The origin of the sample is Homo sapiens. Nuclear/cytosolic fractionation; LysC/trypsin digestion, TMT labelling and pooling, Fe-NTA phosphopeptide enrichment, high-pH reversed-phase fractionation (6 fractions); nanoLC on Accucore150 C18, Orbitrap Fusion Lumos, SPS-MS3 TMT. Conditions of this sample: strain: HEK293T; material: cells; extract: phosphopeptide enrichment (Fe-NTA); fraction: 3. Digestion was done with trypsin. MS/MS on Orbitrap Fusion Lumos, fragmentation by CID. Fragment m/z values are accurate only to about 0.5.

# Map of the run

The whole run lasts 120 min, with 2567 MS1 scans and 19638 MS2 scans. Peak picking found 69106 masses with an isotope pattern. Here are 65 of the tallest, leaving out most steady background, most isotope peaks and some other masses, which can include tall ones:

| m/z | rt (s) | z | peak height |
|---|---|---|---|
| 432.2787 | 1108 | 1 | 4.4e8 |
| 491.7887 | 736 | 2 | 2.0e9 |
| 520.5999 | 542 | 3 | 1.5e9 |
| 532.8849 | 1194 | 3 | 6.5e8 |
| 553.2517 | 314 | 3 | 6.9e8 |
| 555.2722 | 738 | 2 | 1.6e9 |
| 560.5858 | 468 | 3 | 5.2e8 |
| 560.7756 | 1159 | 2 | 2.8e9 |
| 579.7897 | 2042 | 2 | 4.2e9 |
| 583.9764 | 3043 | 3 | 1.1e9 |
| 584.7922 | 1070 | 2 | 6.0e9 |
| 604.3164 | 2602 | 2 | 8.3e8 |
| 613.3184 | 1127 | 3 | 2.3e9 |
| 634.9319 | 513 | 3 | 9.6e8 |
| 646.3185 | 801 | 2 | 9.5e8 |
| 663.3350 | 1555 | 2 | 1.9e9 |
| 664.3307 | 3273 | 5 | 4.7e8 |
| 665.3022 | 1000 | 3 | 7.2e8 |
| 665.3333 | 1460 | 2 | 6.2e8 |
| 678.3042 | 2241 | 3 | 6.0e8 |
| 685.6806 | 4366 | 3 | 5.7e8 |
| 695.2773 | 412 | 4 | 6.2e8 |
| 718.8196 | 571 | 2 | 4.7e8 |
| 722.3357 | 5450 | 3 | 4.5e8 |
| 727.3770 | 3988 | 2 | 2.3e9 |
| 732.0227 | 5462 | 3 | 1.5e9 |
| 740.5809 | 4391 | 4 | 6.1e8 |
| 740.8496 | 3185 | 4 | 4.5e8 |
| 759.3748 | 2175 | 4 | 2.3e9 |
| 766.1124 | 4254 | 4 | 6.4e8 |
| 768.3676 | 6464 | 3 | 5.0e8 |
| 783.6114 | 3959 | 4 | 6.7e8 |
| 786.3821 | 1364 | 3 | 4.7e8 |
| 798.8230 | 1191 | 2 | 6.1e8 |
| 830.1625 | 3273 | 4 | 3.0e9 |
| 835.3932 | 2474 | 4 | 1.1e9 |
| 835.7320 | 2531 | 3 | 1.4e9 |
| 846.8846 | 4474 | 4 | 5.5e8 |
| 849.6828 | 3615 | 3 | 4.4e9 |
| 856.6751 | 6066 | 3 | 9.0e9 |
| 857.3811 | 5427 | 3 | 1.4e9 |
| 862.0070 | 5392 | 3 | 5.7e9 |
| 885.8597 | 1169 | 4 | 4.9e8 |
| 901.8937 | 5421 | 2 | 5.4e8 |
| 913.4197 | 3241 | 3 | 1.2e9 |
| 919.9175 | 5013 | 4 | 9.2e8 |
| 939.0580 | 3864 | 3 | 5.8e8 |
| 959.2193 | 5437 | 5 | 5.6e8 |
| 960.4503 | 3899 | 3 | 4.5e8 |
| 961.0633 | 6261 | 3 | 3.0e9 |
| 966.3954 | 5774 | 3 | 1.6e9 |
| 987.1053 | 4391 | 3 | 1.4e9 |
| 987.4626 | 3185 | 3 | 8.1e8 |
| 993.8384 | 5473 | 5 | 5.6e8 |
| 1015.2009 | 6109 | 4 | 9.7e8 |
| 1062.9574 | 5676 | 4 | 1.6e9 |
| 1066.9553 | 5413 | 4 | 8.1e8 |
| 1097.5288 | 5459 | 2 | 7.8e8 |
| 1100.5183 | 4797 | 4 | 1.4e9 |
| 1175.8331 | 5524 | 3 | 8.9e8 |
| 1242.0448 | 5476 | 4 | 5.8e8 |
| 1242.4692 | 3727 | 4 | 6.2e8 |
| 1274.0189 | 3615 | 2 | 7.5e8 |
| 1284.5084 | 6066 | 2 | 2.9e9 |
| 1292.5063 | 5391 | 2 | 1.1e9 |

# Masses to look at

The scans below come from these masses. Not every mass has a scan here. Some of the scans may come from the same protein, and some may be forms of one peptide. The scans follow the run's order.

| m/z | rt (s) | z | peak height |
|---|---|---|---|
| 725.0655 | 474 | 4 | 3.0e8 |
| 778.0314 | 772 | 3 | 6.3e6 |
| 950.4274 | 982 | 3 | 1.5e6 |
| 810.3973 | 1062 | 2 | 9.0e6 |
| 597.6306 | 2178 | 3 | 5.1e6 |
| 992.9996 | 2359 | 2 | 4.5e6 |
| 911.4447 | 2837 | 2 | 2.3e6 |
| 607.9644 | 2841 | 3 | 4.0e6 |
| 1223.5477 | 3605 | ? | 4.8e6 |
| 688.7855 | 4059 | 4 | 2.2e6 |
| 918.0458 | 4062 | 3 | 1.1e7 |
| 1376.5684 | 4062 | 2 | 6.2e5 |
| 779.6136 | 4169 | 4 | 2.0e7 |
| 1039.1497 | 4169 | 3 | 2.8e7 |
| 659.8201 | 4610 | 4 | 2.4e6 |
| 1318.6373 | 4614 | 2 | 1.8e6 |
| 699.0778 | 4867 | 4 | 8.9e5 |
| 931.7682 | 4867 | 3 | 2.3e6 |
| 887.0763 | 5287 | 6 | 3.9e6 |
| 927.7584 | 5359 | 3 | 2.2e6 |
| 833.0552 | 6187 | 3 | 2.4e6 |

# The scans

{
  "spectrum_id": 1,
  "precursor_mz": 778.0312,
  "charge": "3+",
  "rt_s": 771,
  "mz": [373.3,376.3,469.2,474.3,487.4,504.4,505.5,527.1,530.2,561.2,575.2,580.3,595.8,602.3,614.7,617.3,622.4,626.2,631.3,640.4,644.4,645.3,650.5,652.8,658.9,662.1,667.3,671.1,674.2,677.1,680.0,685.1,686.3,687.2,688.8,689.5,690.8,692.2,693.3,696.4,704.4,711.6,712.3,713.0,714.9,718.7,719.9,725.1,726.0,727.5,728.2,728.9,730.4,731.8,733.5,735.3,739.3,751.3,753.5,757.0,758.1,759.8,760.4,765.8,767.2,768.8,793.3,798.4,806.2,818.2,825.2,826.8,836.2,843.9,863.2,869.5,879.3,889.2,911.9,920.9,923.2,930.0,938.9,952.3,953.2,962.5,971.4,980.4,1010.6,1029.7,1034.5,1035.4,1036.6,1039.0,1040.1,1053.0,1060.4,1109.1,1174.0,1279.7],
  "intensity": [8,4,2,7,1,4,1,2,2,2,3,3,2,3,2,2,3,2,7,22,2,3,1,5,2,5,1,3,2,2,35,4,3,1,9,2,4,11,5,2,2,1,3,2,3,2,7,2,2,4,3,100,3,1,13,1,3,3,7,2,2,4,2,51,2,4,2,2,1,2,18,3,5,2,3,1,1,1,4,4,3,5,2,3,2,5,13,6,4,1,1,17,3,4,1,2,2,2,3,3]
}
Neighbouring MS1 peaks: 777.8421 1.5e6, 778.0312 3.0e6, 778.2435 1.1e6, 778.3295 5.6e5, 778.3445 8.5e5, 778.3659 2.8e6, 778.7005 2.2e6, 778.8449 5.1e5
Annotated peaks:
ion	m/z
y3	373.3
y4	474.3
y5	575.2
y10	1010.6
y13	1279.7
y13++	640.4
y16-H2O++	765.8
b8-H2O	1035.4
b18-H2O++	971.4
b8-H2O isotope	1036.6
Proposed sequence: [TMT6plex]-SNVSS[Phospho]PATPTASSSSSTTPTR - 85% / [TMT6plex]-SNVSSPAT[Phospho]PTASSSSSTTPTR - 10%

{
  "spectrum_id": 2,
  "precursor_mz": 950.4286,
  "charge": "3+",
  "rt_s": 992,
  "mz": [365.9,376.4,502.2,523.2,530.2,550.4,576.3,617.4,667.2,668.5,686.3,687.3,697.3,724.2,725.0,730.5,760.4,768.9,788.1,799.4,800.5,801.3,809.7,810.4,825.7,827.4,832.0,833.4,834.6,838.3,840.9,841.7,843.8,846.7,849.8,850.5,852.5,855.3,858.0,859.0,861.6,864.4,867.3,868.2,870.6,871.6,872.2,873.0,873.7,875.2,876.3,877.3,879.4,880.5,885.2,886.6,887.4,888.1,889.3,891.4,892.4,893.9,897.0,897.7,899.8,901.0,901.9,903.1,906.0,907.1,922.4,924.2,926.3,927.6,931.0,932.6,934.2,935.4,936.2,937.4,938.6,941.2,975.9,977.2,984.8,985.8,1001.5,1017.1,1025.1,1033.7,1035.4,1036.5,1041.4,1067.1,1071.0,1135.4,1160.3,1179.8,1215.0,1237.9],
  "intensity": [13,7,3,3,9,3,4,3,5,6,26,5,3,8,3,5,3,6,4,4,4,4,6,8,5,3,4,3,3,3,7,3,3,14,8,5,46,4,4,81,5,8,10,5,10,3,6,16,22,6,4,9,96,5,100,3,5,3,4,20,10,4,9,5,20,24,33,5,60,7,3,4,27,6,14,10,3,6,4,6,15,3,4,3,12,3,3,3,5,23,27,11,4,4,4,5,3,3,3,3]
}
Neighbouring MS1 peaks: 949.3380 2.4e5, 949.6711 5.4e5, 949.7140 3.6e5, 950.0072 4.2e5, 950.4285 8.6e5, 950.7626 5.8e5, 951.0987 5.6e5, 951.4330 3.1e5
Annotated peaks:
ion	m/z
y1	376.4
y4	730.5
y4++	365.9
y6	932.6
y13++	810.4
y14++	859.0
y17++	1033.7
b3	530.2
b4	617.4
b5-H3PO4	686.3
b8-H3PO4	1035.4
y17-H3PO4++ or y16++	984.8
b5-H3PO4 isotope	687.3
b8-H3PO4 isotope	1036.5
Proposed sequence: [TMT6plex]-SNVSS[Phospho]PAT[Phospho]PTASSSSS[Phospho]TTPTRK[TMT6plex] - 25% / [TMT6plex]-SNVSS[Phospho]PAT[Phospho]PTAS[Phospho]SSSSTTPTRK[TMT6plex] - 10% / [TMT6plex]-SNVSS[Phospho]PAT[Phospho]PTASSS[Phospho]SSTTPTRK[TMT6plex] - 10% / [TMT6plex]-SNVSS[Phospho]PAT[Phospho]PTASS[Phospho]SSSTTPTRK[TMT6plex] - 10%

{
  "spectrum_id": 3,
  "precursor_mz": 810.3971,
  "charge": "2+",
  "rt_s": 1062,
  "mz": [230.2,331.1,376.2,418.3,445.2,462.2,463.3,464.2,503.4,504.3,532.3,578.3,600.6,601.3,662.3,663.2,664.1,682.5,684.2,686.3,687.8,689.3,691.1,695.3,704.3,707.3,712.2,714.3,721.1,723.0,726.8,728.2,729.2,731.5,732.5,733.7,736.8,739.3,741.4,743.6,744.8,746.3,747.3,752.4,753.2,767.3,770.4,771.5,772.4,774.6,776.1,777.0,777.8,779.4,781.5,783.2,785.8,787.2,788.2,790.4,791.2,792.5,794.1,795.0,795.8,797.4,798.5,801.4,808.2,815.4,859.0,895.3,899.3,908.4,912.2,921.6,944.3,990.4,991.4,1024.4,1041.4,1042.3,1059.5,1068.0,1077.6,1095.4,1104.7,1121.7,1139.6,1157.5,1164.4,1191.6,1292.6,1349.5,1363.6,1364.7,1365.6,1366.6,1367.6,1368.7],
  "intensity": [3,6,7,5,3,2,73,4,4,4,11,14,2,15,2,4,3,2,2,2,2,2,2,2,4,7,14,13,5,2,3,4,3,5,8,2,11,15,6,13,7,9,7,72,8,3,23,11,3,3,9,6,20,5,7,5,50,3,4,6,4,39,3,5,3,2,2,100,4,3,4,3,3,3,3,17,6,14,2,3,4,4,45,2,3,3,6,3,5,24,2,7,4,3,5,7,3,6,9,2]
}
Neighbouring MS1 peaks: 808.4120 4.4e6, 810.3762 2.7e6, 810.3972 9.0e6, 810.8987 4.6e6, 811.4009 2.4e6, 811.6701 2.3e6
Annotated peaks:
ion	m/z
y1	376.2
y2	463.3
y3	578.3
y4	707.3
y6	921.6
b2	418.3
b3	532.3
b8	1157.5
y4-H2O	689.3
y5-H2O	790.4
y8-H3PO4	1104.7
y9-H3PO4	1191.6
b4-H3PO4	601.3
b5-H3PO4	714.3
b6-H3PO4	815.4
b7-H2O	1024.4
b8-H3PO4	1059.5
p-H2O++	801.4
y2 isotope	464.2
Proposed sequence: [TMT6plex]-TSNS[Phospho]LTEDSK[TMT6plex] - 90% / [TMT6plex]-TS[Phospho]NSLTEDSK[TMT6plex] - 5%

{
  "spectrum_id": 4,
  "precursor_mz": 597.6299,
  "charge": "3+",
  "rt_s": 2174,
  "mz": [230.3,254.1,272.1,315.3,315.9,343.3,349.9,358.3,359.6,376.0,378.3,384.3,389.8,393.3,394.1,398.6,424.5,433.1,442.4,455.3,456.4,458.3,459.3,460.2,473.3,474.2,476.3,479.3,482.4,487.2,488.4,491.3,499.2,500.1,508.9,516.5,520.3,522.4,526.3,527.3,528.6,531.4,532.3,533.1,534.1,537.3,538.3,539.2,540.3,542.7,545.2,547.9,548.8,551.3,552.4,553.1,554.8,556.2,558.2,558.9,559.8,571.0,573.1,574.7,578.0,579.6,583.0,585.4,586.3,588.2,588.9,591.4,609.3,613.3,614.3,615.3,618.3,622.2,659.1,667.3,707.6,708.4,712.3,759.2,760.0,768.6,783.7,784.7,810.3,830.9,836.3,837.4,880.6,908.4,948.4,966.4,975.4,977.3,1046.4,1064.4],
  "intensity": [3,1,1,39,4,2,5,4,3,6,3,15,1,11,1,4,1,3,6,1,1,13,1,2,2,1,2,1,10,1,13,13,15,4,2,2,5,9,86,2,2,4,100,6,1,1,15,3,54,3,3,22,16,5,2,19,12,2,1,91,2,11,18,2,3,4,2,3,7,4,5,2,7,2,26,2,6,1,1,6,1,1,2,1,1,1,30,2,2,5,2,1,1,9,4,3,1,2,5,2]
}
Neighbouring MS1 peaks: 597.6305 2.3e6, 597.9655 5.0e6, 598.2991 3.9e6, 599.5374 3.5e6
Annotated peaks:
ion	m/z
y2	532.3
y5++	442.4
y7++	540.3
y9++	667.3
b2	458.3
b3	545.2
b6	908.4
y1-H2O	358.3
y4-H3PO4++	349.9
y5-H3PO4++	393.3
y7-H3PO4++	491.3
y9-H3PO4++	618.3
b4-H3PO4	614.3
b8-H3PO4	1064.4
a1	315.3
b2 isotope	459.3
y2 isotope	533.1
b4-H3PO4 isotope	615.3
Proposed sequence: [TMT6plex]-LDSS[Phospho]PVSS[Phospho]PRK[TMT6plex] - 95%

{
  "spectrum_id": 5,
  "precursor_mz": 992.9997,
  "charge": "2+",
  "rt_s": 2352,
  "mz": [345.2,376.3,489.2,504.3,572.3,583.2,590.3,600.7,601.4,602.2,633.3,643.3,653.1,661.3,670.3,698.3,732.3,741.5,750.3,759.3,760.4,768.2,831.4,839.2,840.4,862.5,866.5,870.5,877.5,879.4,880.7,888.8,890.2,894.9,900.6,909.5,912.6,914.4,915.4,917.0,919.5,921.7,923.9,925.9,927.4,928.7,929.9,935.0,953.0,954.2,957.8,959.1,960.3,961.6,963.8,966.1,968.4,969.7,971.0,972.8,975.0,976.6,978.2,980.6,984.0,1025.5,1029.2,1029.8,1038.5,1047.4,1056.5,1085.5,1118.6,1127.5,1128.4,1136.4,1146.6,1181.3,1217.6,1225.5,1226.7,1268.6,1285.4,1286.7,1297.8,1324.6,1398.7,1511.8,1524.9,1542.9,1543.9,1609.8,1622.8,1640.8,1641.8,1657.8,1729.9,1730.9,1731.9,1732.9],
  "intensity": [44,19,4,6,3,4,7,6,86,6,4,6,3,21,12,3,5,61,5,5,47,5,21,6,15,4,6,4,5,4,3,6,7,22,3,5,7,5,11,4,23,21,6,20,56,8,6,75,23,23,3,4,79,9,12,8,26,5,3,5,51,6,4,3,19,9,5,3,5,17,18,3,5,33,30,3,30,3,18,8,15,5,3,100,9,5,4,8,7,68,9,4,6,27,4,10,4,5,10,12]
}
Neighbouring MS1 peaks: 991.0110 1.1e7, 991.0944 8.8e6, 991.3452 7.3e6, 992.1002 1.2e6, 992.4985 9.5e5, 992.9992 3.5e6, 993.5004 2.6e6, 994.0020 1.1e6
Annotated peaks:
ion	m/z
y1	376.3
y2	504.3
y3	601.4
y7	1025.5
y9	1225.5
y10	1324.6
y11++	698.3
y14	1640.8
b1	345.2
b3	489.2
b4	590.3
b5	661.3
b6	760.4
b7	831.4
b9	1127.5
b14	1609.8
y4-H2O	670.3
y5-H2O	741.5
y6-H2O	840.4
y7-H3PO4	927.4
y8-H3PO4	1056.5
y10-H3PO4	1226.7
y11-H3PO4	1297.8
y12-H3PO4	1398.7
y14-H3PO4	1542.9
y14-H2O	1622.8
b4-H2O	572.3
b5-H2O	643.3
b12-H3PO4	1286.7
b14-H3PO4	1511.8
a5	633.3
p-H2O++	984.0
y3 isotope	602.2
b9 isotope	1128.4
y14-H3PO4 isotope	1543.9
y14 isotope	1641.8
Proposed sequence: [TMT6plex]-N[Deamidated]GSTAVAES[Phospho]VASPQK[TMT6plex] - 75%

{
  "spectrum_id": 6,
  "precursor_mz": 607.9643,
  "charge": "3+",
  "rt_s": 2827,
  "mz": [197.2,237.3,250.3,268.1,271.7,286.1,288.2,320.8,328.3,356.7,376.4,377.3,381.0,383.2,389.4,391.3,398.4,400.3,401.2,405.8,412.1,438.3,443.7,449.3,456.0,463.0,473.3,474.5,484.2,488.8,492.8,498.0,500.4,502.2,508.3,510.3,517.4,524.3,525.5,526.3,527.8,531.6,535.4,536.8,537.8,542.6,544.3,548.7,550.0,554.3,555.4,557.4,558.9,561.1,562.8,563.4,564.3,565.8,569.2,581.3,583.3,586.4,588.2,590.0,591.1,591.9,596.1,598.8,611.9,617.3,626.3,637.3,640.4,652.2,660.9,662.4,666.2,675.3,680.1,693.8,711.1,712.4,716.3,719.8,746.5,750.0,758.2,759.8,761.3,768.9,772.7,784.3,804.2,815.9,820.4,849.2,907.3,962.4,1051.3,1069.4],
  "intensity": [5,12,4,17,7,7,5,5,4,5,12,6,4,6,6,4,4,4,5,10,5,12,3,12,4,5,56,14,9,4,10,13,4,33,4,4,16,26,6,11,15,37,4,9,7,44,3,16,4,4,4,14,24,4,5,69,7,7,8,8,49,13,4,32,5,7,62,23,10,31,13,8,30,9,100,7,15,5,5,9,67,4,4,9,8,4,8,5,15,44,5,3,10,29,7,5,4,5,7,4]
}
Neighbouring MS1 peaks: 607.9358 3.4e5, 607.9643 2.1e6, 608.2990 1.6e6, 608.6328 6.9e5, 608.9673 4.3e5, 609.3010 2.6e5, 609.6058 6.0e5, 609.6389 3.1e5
Annotated peaks:
ion	m/z
y1	376.4
y2	473.3
y2++	237.3
y3	640.4
y5++	405.8
y6++	449.3
y7++	492.8
y11++	660.9
y12++	711.1
y13++	768.9
y14++	804.2
b3	286.1
b4	401.2
b5	502.2
b12	1069.4
y5-H3PO4	712.4
y9-H3PO4++	527.8
y10-H3PO4++	563.4
y13-H3PO4++	719.8
b3-H2O	268.1
b4-H2O	383.2
b5-H2O	484.2
b12-H2O++	526.3
b14-H3PO4++	626.3
Proposed sequence: [Acetyl]-ATADTPAPASSGLS[Phospho]PK[TMT6plex] - 99%

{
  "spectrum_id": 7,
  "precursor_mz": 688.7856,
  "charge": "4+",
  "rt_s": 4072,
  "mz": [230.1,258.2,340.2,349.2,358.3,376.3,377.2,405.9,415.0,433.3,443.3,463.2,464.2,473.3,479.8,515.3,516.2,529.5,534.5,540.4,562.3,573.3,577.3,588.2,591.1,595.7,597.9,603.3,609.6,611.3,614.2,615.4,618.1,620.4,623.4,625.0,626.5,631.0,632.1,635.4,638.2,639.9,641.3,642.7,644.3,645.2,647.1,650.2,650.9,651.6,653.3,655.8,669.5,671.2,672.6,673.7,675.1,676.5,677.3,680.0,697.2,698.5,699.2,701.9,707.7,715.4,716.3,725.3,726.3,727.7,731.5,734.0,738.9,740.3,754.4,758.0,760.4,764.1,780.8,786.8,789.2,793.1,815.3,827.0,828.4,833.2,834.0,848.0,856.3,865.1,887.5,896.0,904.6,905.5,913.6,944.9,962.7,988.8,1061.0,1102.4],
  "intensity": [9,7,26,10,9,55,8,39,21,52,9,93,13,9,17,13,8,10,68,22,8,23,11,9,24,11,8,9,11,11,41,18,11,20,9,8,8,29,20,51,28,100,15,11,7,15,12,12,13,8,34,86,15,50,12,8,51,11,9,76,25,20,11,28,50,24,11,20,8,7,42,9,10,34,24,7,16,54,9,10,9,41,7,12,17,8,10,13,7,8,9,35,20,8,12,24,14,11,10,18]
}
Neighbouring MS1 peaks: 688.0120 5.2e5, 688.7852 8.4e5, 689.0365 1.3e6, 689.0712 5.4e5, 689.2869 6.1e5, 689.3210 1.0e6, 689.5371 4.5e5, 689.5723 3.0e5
Annotated peaks:
ion	m/z
y1	376.3
y2	463.2
y3	534.5
y10++	707.7
y14++	962.7
b3	515.3
b3++	258.2
b4	614.2
b5	715.4
b11++	727.7
b13-H3PO4++	827.0
b17-H3PO4++ or y16-H2O++	1061.0
y1 isotope	377.2
y2 isotope	464.2
b4 isotope	615.4
b5 isotope	716.3
Proposed sequence: [TMT6plex]-SVVVTLNDS[Phospho]DDS[Phospho]ES[Phospho]DGEASK[TMT6plex] - 85%

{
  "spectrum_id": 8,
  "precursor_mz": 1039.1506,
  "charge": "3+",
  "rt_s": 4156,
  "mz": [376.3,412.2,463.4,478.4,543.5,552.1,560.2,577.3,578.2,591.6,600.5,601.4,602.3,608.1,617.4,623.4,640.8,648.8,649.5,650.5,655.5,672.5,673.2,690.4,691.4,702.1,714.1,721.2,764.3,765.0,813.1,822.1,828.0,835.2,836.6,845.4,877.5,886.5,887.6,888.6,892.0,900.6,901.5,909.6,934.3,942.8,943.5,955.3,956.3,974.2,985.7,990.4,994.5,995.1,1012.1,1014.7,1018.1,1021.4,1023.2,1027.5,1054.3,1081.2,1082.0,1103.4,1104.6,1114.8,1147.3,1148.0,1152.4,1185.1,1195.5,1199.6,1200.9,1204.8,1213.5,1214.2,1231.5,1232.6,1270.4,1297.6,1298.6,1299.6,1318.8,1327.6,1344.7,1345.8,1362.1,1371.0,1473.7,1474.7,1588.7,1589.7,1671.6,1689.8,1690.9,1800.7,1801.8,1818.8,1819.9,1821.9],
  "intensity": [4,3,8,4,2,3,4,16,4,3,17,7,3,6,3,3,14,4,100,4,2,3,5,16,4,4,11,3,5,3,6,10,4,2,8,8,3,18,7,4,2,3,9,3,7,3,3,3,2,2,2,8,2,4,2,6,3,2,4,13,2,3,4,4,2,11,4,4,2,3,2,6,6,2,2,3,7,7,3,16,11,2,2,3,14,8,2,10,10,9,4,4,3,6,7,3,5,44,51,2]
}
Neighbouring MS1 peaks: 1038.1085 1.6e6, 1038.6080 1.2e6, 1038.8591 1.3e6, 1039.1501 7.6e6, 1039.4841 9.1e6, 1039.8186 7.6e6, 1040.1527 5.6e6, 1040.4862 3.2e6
Annotated peaks:
ion	m/z
y1	376.3
y2	463.4
y3	577.3
y4	690.4
y6	886.5
y9	1297.6
y9++	649.5
y10++	714.1
y11++	764.3
y12++	822.1
y14++	942.8
y17++	1114.8
b9	1231.5
b10	1344.7
b11	1473.7
b12	1588.7
b13	1689.8
b13++	845.4
b14	1818.8
b22++	1371.0
y7-H3PO4++	478.4
y9-H3PO4	1199.6
y9-H3PO4++	600.5
b14-NH3	1801.8
y3 isotope	578.2
y4 isotope	691.4
y6 isotope	887.6
b9 isotope	1232.6
y9 isotope	1298.6
b10 isotope	1345.8
b11 isotope	1474.7
b12 isotope	1589.7
b13 isotope	1690.9
b14 isotope	1819.9
Proposed sequence: [TMT6plex]-IDEDGENTQIEDTEPM[Oxidation]S[Phospho]PVLNSK[TMT6plex] - 99%

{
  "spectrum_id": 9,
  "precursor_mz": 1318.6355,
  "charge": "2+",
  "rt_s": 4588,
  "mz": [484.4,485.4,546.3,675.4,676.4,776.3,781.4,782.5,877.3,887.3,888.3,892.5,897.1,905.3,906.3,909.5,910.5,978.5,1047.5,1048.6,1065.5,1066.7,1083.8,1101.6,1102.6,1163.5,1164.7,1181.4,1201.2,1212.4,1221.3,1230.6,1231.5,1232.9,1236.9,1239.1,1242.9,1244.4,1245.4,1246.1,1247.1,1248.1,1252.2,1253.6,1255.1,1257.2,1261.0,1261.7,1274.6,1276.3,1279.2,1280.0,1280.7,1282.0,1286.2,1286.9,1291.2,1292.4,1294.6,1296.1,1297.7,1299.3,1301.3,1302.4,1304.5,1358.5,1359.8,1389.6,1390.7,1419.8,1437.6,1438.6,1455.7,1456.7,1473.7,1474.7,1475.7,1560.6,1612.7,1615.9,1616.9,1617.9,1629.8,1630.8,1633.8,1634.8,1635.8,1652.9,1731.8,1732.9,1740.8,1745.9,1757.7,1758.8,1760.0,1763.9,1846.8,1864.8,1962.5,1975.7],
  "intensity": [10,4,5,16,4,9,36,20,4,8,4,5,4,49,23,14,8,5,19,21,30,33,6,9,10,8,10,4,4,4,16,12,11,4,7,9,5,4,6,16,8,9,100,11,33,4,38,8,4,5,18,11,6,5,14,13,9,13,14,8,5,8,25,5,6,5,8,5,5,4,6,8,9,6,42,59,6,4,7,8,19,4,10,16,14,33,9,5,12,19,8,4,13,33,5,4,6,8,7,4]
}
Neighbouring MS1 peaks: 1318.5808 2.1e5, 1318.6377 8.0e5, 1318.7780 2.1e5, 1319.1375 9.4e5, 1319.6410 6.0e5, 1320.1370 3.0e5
Annotated peaks:
ion	m/z
y4	484.4
y7	781.4
y8	909.5
y10	1163.5
y14	1634.8
y15	1731.8
b4	546.3
b5	675.4
b6	776.3
b7	905.3
b9	1101.6
b10	1230.6
b12	1473.7
b13	1560.6
y8-NH3	892.5
y9-H3PO4	978.5
y10-H3PO4	1065.5
y11-NH3	1261.7
y12-NH3	1389.6
y13-H3PO4	1437.6
y14-H2O	1616.9
y15-H3PO4	1633.8
b12-H2O	1455.7
b14-H3PO4	1629.8
b15-H3PO4	1757.7
y4 isotope	485.4
b5 isotope	676.4
y7 isotope	782.5
b7 isotope	906.3
y8 isotope	910.5
b10 isotope	1231.5
y12-NH3 isotope	1390.7
y14-H2O isotope	1617.9
y14 isotope	1635.8
Proposed sequence: [TMT6plex]-SGTAETEPVEQDSS[Phospho]QPSLPLVR - 95%

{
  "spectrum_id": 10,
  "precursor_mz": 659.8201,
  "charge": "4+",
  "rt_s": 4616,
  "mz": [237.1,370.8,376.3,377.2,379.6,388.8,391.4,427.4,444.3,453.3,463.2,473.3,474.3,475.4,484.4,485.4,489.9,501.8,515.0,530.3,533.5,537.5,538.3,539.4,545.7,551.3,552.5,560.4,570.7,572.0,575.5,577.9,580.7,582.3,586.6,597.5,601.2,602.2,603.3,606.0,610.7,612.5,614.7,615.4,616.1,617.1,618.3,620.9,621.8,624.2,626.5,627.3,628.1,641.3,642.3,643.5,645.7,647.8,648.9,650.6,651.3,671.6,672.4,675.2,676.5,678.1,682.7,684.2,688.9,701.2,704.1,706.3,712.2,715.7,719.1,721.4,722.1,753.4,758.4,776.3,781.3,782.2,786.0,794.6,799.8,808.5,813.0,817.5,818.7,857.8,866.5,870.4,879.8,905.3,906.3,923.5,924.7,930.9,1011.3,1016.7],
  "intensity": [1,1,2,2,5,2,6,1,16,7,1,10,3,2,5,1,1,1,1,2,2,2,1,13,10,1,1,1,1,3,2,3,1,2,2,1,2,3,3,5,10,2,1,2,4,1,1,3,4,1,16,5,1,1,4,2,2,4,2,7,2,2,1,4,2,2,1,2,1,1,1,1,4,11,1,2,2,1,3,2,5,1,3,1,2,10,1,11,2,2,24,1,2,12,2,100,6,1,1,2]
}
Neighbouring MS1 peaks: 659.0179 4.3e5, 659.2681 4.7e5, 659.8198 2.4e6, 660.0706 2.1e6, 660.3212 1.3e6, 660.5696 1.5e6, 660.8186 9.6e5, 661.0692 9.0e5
Same neutral mass as scan 9, at another charge and at about the same time. The peaks in common include scan 9's b5, b6, b7, y4 and y7.
Annotated peaks:
ion	m/z
y4	484.4
y7	781.3
y10++	582.3
y15++	866.5
b5	675.2
b6	776.3
b7	905.3
y15-H3PO4++ or y14++	817.5
y4 isotope	485.4
y7 isotope	782.2
b7 isotope	906.3
Proposed sequence: [TMT6plex]-SGTAETEPVEQDSS[Phospho]QPSLPLVR - 75% / [TMT6plex]-SGTAETEPVEQDS[Phospho]SQPSLPLVR - 20%

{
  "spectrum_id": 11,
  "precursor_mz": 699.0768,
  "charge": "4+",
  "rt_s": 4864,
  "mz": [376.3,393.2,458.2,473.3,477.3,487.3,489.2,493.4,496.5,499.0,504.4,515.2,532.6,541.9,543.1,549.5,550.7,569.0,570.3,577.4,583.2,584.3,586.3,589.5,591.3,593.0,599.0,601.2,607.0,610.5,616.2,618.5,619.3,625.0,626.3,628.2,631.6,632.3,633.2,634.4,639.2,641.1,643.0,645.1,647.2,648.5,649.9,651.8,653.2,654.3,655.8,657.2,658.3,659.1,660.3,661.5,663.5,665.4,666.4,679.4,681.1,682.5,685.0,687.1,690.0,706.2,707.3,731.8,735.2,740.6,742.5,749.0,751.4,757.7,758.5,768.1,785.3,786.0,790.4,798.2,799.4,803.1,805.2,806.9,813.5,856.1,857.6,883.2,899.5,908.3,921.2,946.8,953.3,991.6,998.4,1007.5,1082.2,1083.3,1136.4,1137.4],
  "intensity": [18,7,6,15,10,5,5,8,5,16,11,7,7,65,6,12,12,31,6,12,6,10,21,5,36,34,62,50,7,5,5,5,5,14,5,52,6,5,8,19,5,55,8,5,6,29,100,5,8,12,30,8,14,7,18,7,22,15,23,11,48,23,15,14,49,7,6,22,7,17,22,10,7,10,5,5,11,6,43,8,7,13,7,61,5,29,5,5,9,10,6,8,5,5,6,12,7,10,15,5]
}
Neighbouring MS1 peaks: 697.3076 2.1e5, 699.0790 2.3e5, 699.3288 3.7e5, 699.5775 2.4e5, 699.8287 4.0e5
Annotated peaks:
ion	m/z
y1	376.3
y2	504.4
y3	601.2
y6++	499.0
y8++	599.0
y9++	648.5
y11++	742.5
y12++	806.9
y14++	921.2
b6	953.3
b13++	856.1
b14++	899.5
y3-NH3	584.3
y10-H3PO4++	643.0
b12-H2O++	790.4
Proposed sequence: [TMT6plex]-EC[Carbamidomethyl]SEAM[Oxidation]EVETSVISIDS[Phospho]PQK[TMT6plex] - 95%

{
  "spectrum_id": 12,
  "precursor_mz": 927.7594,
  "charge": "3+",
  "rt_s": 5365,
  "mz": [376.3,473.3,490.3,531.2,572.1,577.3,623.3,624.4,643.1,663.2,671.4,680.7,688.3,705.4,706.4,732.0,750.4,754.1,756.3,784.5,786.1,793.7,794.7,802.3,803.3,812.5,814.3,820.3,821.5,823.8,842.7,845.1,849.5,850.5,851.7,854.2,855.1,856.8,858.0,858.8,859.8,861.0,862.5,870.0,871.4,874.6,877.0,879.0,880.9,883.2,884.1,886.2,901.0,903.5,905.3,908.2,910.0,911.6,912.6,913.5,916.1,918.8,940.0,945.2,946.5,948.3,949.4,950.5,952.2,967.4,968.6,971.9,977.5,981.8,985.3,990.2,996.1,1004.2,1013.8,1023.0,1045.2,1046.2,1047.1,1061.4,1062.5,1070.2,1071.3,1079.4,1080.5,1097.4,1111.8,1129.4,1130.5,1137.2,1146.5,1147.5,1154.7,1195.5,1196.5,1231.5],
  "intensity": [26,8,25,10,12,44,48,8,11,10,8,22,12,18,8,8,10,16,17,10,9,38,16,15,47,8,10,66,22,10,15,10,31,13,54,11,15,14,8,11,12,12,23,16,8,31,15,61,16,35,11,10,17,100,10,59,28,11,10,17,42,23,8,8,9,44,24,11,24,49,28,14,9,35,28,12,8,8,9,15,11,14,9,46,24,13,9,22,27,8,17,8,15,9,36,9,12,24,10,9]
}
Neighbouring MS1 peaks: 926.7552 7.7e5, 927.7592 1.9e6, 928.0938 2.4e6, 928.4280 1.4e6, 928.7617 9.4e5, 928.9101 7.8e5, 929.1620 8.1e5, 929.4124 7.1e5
Annotated peaks:
ion	m/z
y2	490.3
y3	577.3
y4	705.4
y5	820.3
y6	967.4
y7	1080.5
y8	1195.5
b3	623.3
b6	948.3
b7	1061.4
b11++	793.7
b12++	851.7
b13++	908.2
b14++	981.8
b17++	1146.5
y4-NH3	688.3
y5-NH3	803.3
b9-H3PO4	1231.5
b13-H3PO4++	858.8
b17-H3PO4++	1097.4
y1 or b5-H3PO4++	376.3
b12-H3PO4++ or y5-H2O	802.3
b3 isotope	624.4
y4 isotope	706.4
y5 isotope	821.5
y6 isotope	968.6
y8 isotope	1196.5
Proposed sequence: [TMT6plex]-S[Phospho]PEPEVLST[Phospho]QEDLFDQSNK[TMT6plex] - 50% / [TMT6plex]-S[Phospho]PEPEVLS[Phospho]TQEDLFDQSNK[TMT6plex] - 45%

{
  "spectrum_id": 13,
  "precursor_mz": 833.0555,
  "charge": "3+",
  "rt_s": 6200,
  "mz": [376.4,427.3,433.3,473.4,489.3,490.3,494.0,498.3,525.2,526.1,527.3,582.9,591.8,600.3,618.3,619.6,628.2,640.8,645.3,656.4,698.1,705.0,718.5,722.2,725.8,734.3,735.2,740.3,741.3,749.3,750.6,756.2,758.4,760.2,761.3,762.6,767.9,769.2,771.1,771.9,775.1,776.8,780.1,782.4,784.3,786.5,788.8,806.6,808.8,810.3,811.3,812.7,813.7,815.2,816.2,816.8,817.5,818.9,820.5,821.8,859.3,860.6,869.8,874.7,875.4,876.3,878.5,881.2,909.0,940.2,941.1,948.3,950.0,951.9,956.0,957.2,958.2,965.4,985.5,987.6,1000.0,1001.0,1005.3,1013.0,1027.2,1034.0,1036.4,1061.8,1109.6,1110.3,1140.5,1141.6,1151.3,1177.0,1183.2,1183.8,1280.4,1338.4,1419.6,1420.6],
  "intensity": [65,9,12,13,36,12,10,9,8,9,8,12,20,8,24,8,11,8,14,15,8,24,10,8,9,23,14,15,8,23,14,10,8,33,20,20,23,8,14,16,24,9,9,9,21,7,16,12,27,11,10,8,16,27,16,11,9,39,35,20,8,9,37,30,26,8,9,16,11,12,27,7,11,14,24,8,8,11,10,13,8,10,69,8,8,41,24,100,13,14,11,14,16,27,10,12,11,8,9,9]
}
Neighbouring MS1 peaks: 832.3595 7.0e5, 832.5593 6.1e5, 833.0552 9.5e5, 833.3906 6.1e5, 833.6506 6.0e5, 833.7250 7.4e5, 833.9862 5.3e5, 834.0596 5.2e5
Annotated peaks:
ion	m/z
y1	376.4
y2	489.3
y3	618.3
y4	749.3
y5	820.5
b10	1419.6
b11++	775.1
b13++	874.7
b15++	1005.3
b16++	1061.8
y3-H2O	600.3
y11-H2O++	758.4
b7-H3PO4	965.4
b11-H3PO4++	725.8
b15-H3PO4++	956.0
y2 isotope	490.3
b10 isotope	1420.6
Proposed sequence: [TMT6plex]-SEALS[Phospho]S[Phospho]VLDQEEAMEIK[TMT6plex] - 75% / [TMT6plex]-S[Phospho]EALS[Phospho]SVLDQEEAMEIK[TMT6plex] - 10% / [TMT6plex]-S[Phospho]EALSS[Phospho]VLDQEEAMEIK[TMT6plex] - 10%

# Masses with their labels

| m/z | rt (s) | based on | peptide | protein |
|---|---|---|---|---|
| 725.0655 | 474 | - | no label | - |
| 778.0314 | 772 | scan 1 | [TMT6plex]-SNVSS[Phospho]PATPTASSSSSTTPTR (site uncertain) | TP53BP1 |
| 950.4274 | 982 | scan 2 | [TMT6plex]-SNVSS[Phospho]PAT[Phospho]PTASSSSS[Phospho]TTPTRK[TMT6plex] (only a guess) | TP53BP1, if the peptide is right |
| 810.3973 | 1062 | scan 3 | [TMT6plex]-TSNS[Phospho]LTEDSK[TMT6plex] (site uncertain) | TP53BP1 |
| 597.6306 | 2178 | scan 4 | [TMT6plex]-LDSS[Phospho]PVSS[Phospho]PRK[TMT6plex] | ZFC3H1 |
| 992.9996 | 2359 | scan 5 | [TMT6plex]-N[Deamidated]GSTAVAES[Phospho]VASPQK[TMT6plex] (uncertain) | TP53BP1, if the peptide is right |
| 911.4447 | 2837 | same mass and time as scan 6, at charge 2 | [Acetyl]-ATADTPAPASSGLS[Phospho]PK[TMT6plex] | ZFC3H1 |
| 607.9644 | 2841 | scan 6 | [Acetyl]-ATADTPAPASSGLS[Phospho]PK[TMT6plex] | ZFC3H1 |
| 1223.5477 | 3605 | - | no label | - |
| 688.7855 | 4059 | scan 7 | [TMT6plex]-SVVVTLNDS[Phospho]DDS[Phospho]ES[Phospho]DGEASK[TMT6plex] | ZFC3H1 |
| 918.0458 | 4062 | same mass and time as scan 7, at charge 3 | [TMT6plex]-SVVVTLNDS[Phospho]DDS[Phospho]ES[Phospho]DGEASK[TMT6plex] | ZFC3H1 |
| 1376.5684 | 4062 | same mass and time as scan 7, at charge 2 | [TMT6plex]-SVVVTLNDS[Phospho]DDS[Phospho]ES[Phospho]DGEASK[TMT6plex] | ZFC3H1 |
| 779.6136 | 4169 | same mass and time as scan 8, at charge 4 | [TMT6plex]-IDEDGENTQIEDTEPM[Oxidation]S[Phospho]PVLNSK[TMT6plex] | TP53BP1 |
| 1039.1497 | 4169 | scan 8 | [TMT6plex]-IDEDGENTQIEDTEPM[Oxidation]S[Phospho]PVLNSK[TMT6plex] | TP53BP1 |
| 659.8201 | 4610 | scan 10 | [TMT6plex]-SGTAETEPVEQDSS[Phospho]QPSLPLVR (site uncertain) | TP53BP1 |
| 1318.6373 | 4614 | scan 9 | [TMT6plex]-SGTAETEPVEQDSS[Phospho]QPSLPLVR | TP53BP1 |
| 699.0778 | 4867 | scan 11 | [TMT6plex]-EC[Carbamidomethyl]SEAM[Oxidation]EVETSVISIDS[Phospho]PQK[TMT6plex] | TP53BP1 |
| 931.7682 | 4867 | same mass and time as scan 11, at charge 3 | [TMT6plex]-EC[Carbamidomethyl]SEAM[Oxidation]EVETSVISIDS[Phospho]PQK[TMT6plex] | TP53BP1 |
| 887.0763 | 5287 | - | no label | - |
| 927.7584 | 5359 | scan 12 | [TMT6plex]-S[Phospho]PEPEVLST[Phospho]QEDLFDQSNK[TMT6plex] (site uncertain) | TP53BP1 |
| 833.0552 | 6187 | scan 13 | [TMT6plex]-SEALS[Phospho]S[Phospho]VLDQEEAMEIK[TMT6plex] (site uncertain) | TP53BP1 |

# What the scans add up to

- Scans 1, 3, 8, 9, 10, 11, 12 and 13: 7 peptides of TP53-binding protein 1 (TP53BP1, Q12888). These scans cover residues 294-312, 536-558, 635-651, 711-730, 818-839, 859-868 and 1631-1651 of its 1972 residues. Scans 2 and 5 may belong here too.
- Scans 4, 6 and 7: 3 peptides of Zinc finger C3H1 domain-containing protein (ZFC3H1, O60293). These scans cover residues 2-17, 706-725 and 946-956 of its 1989 residues.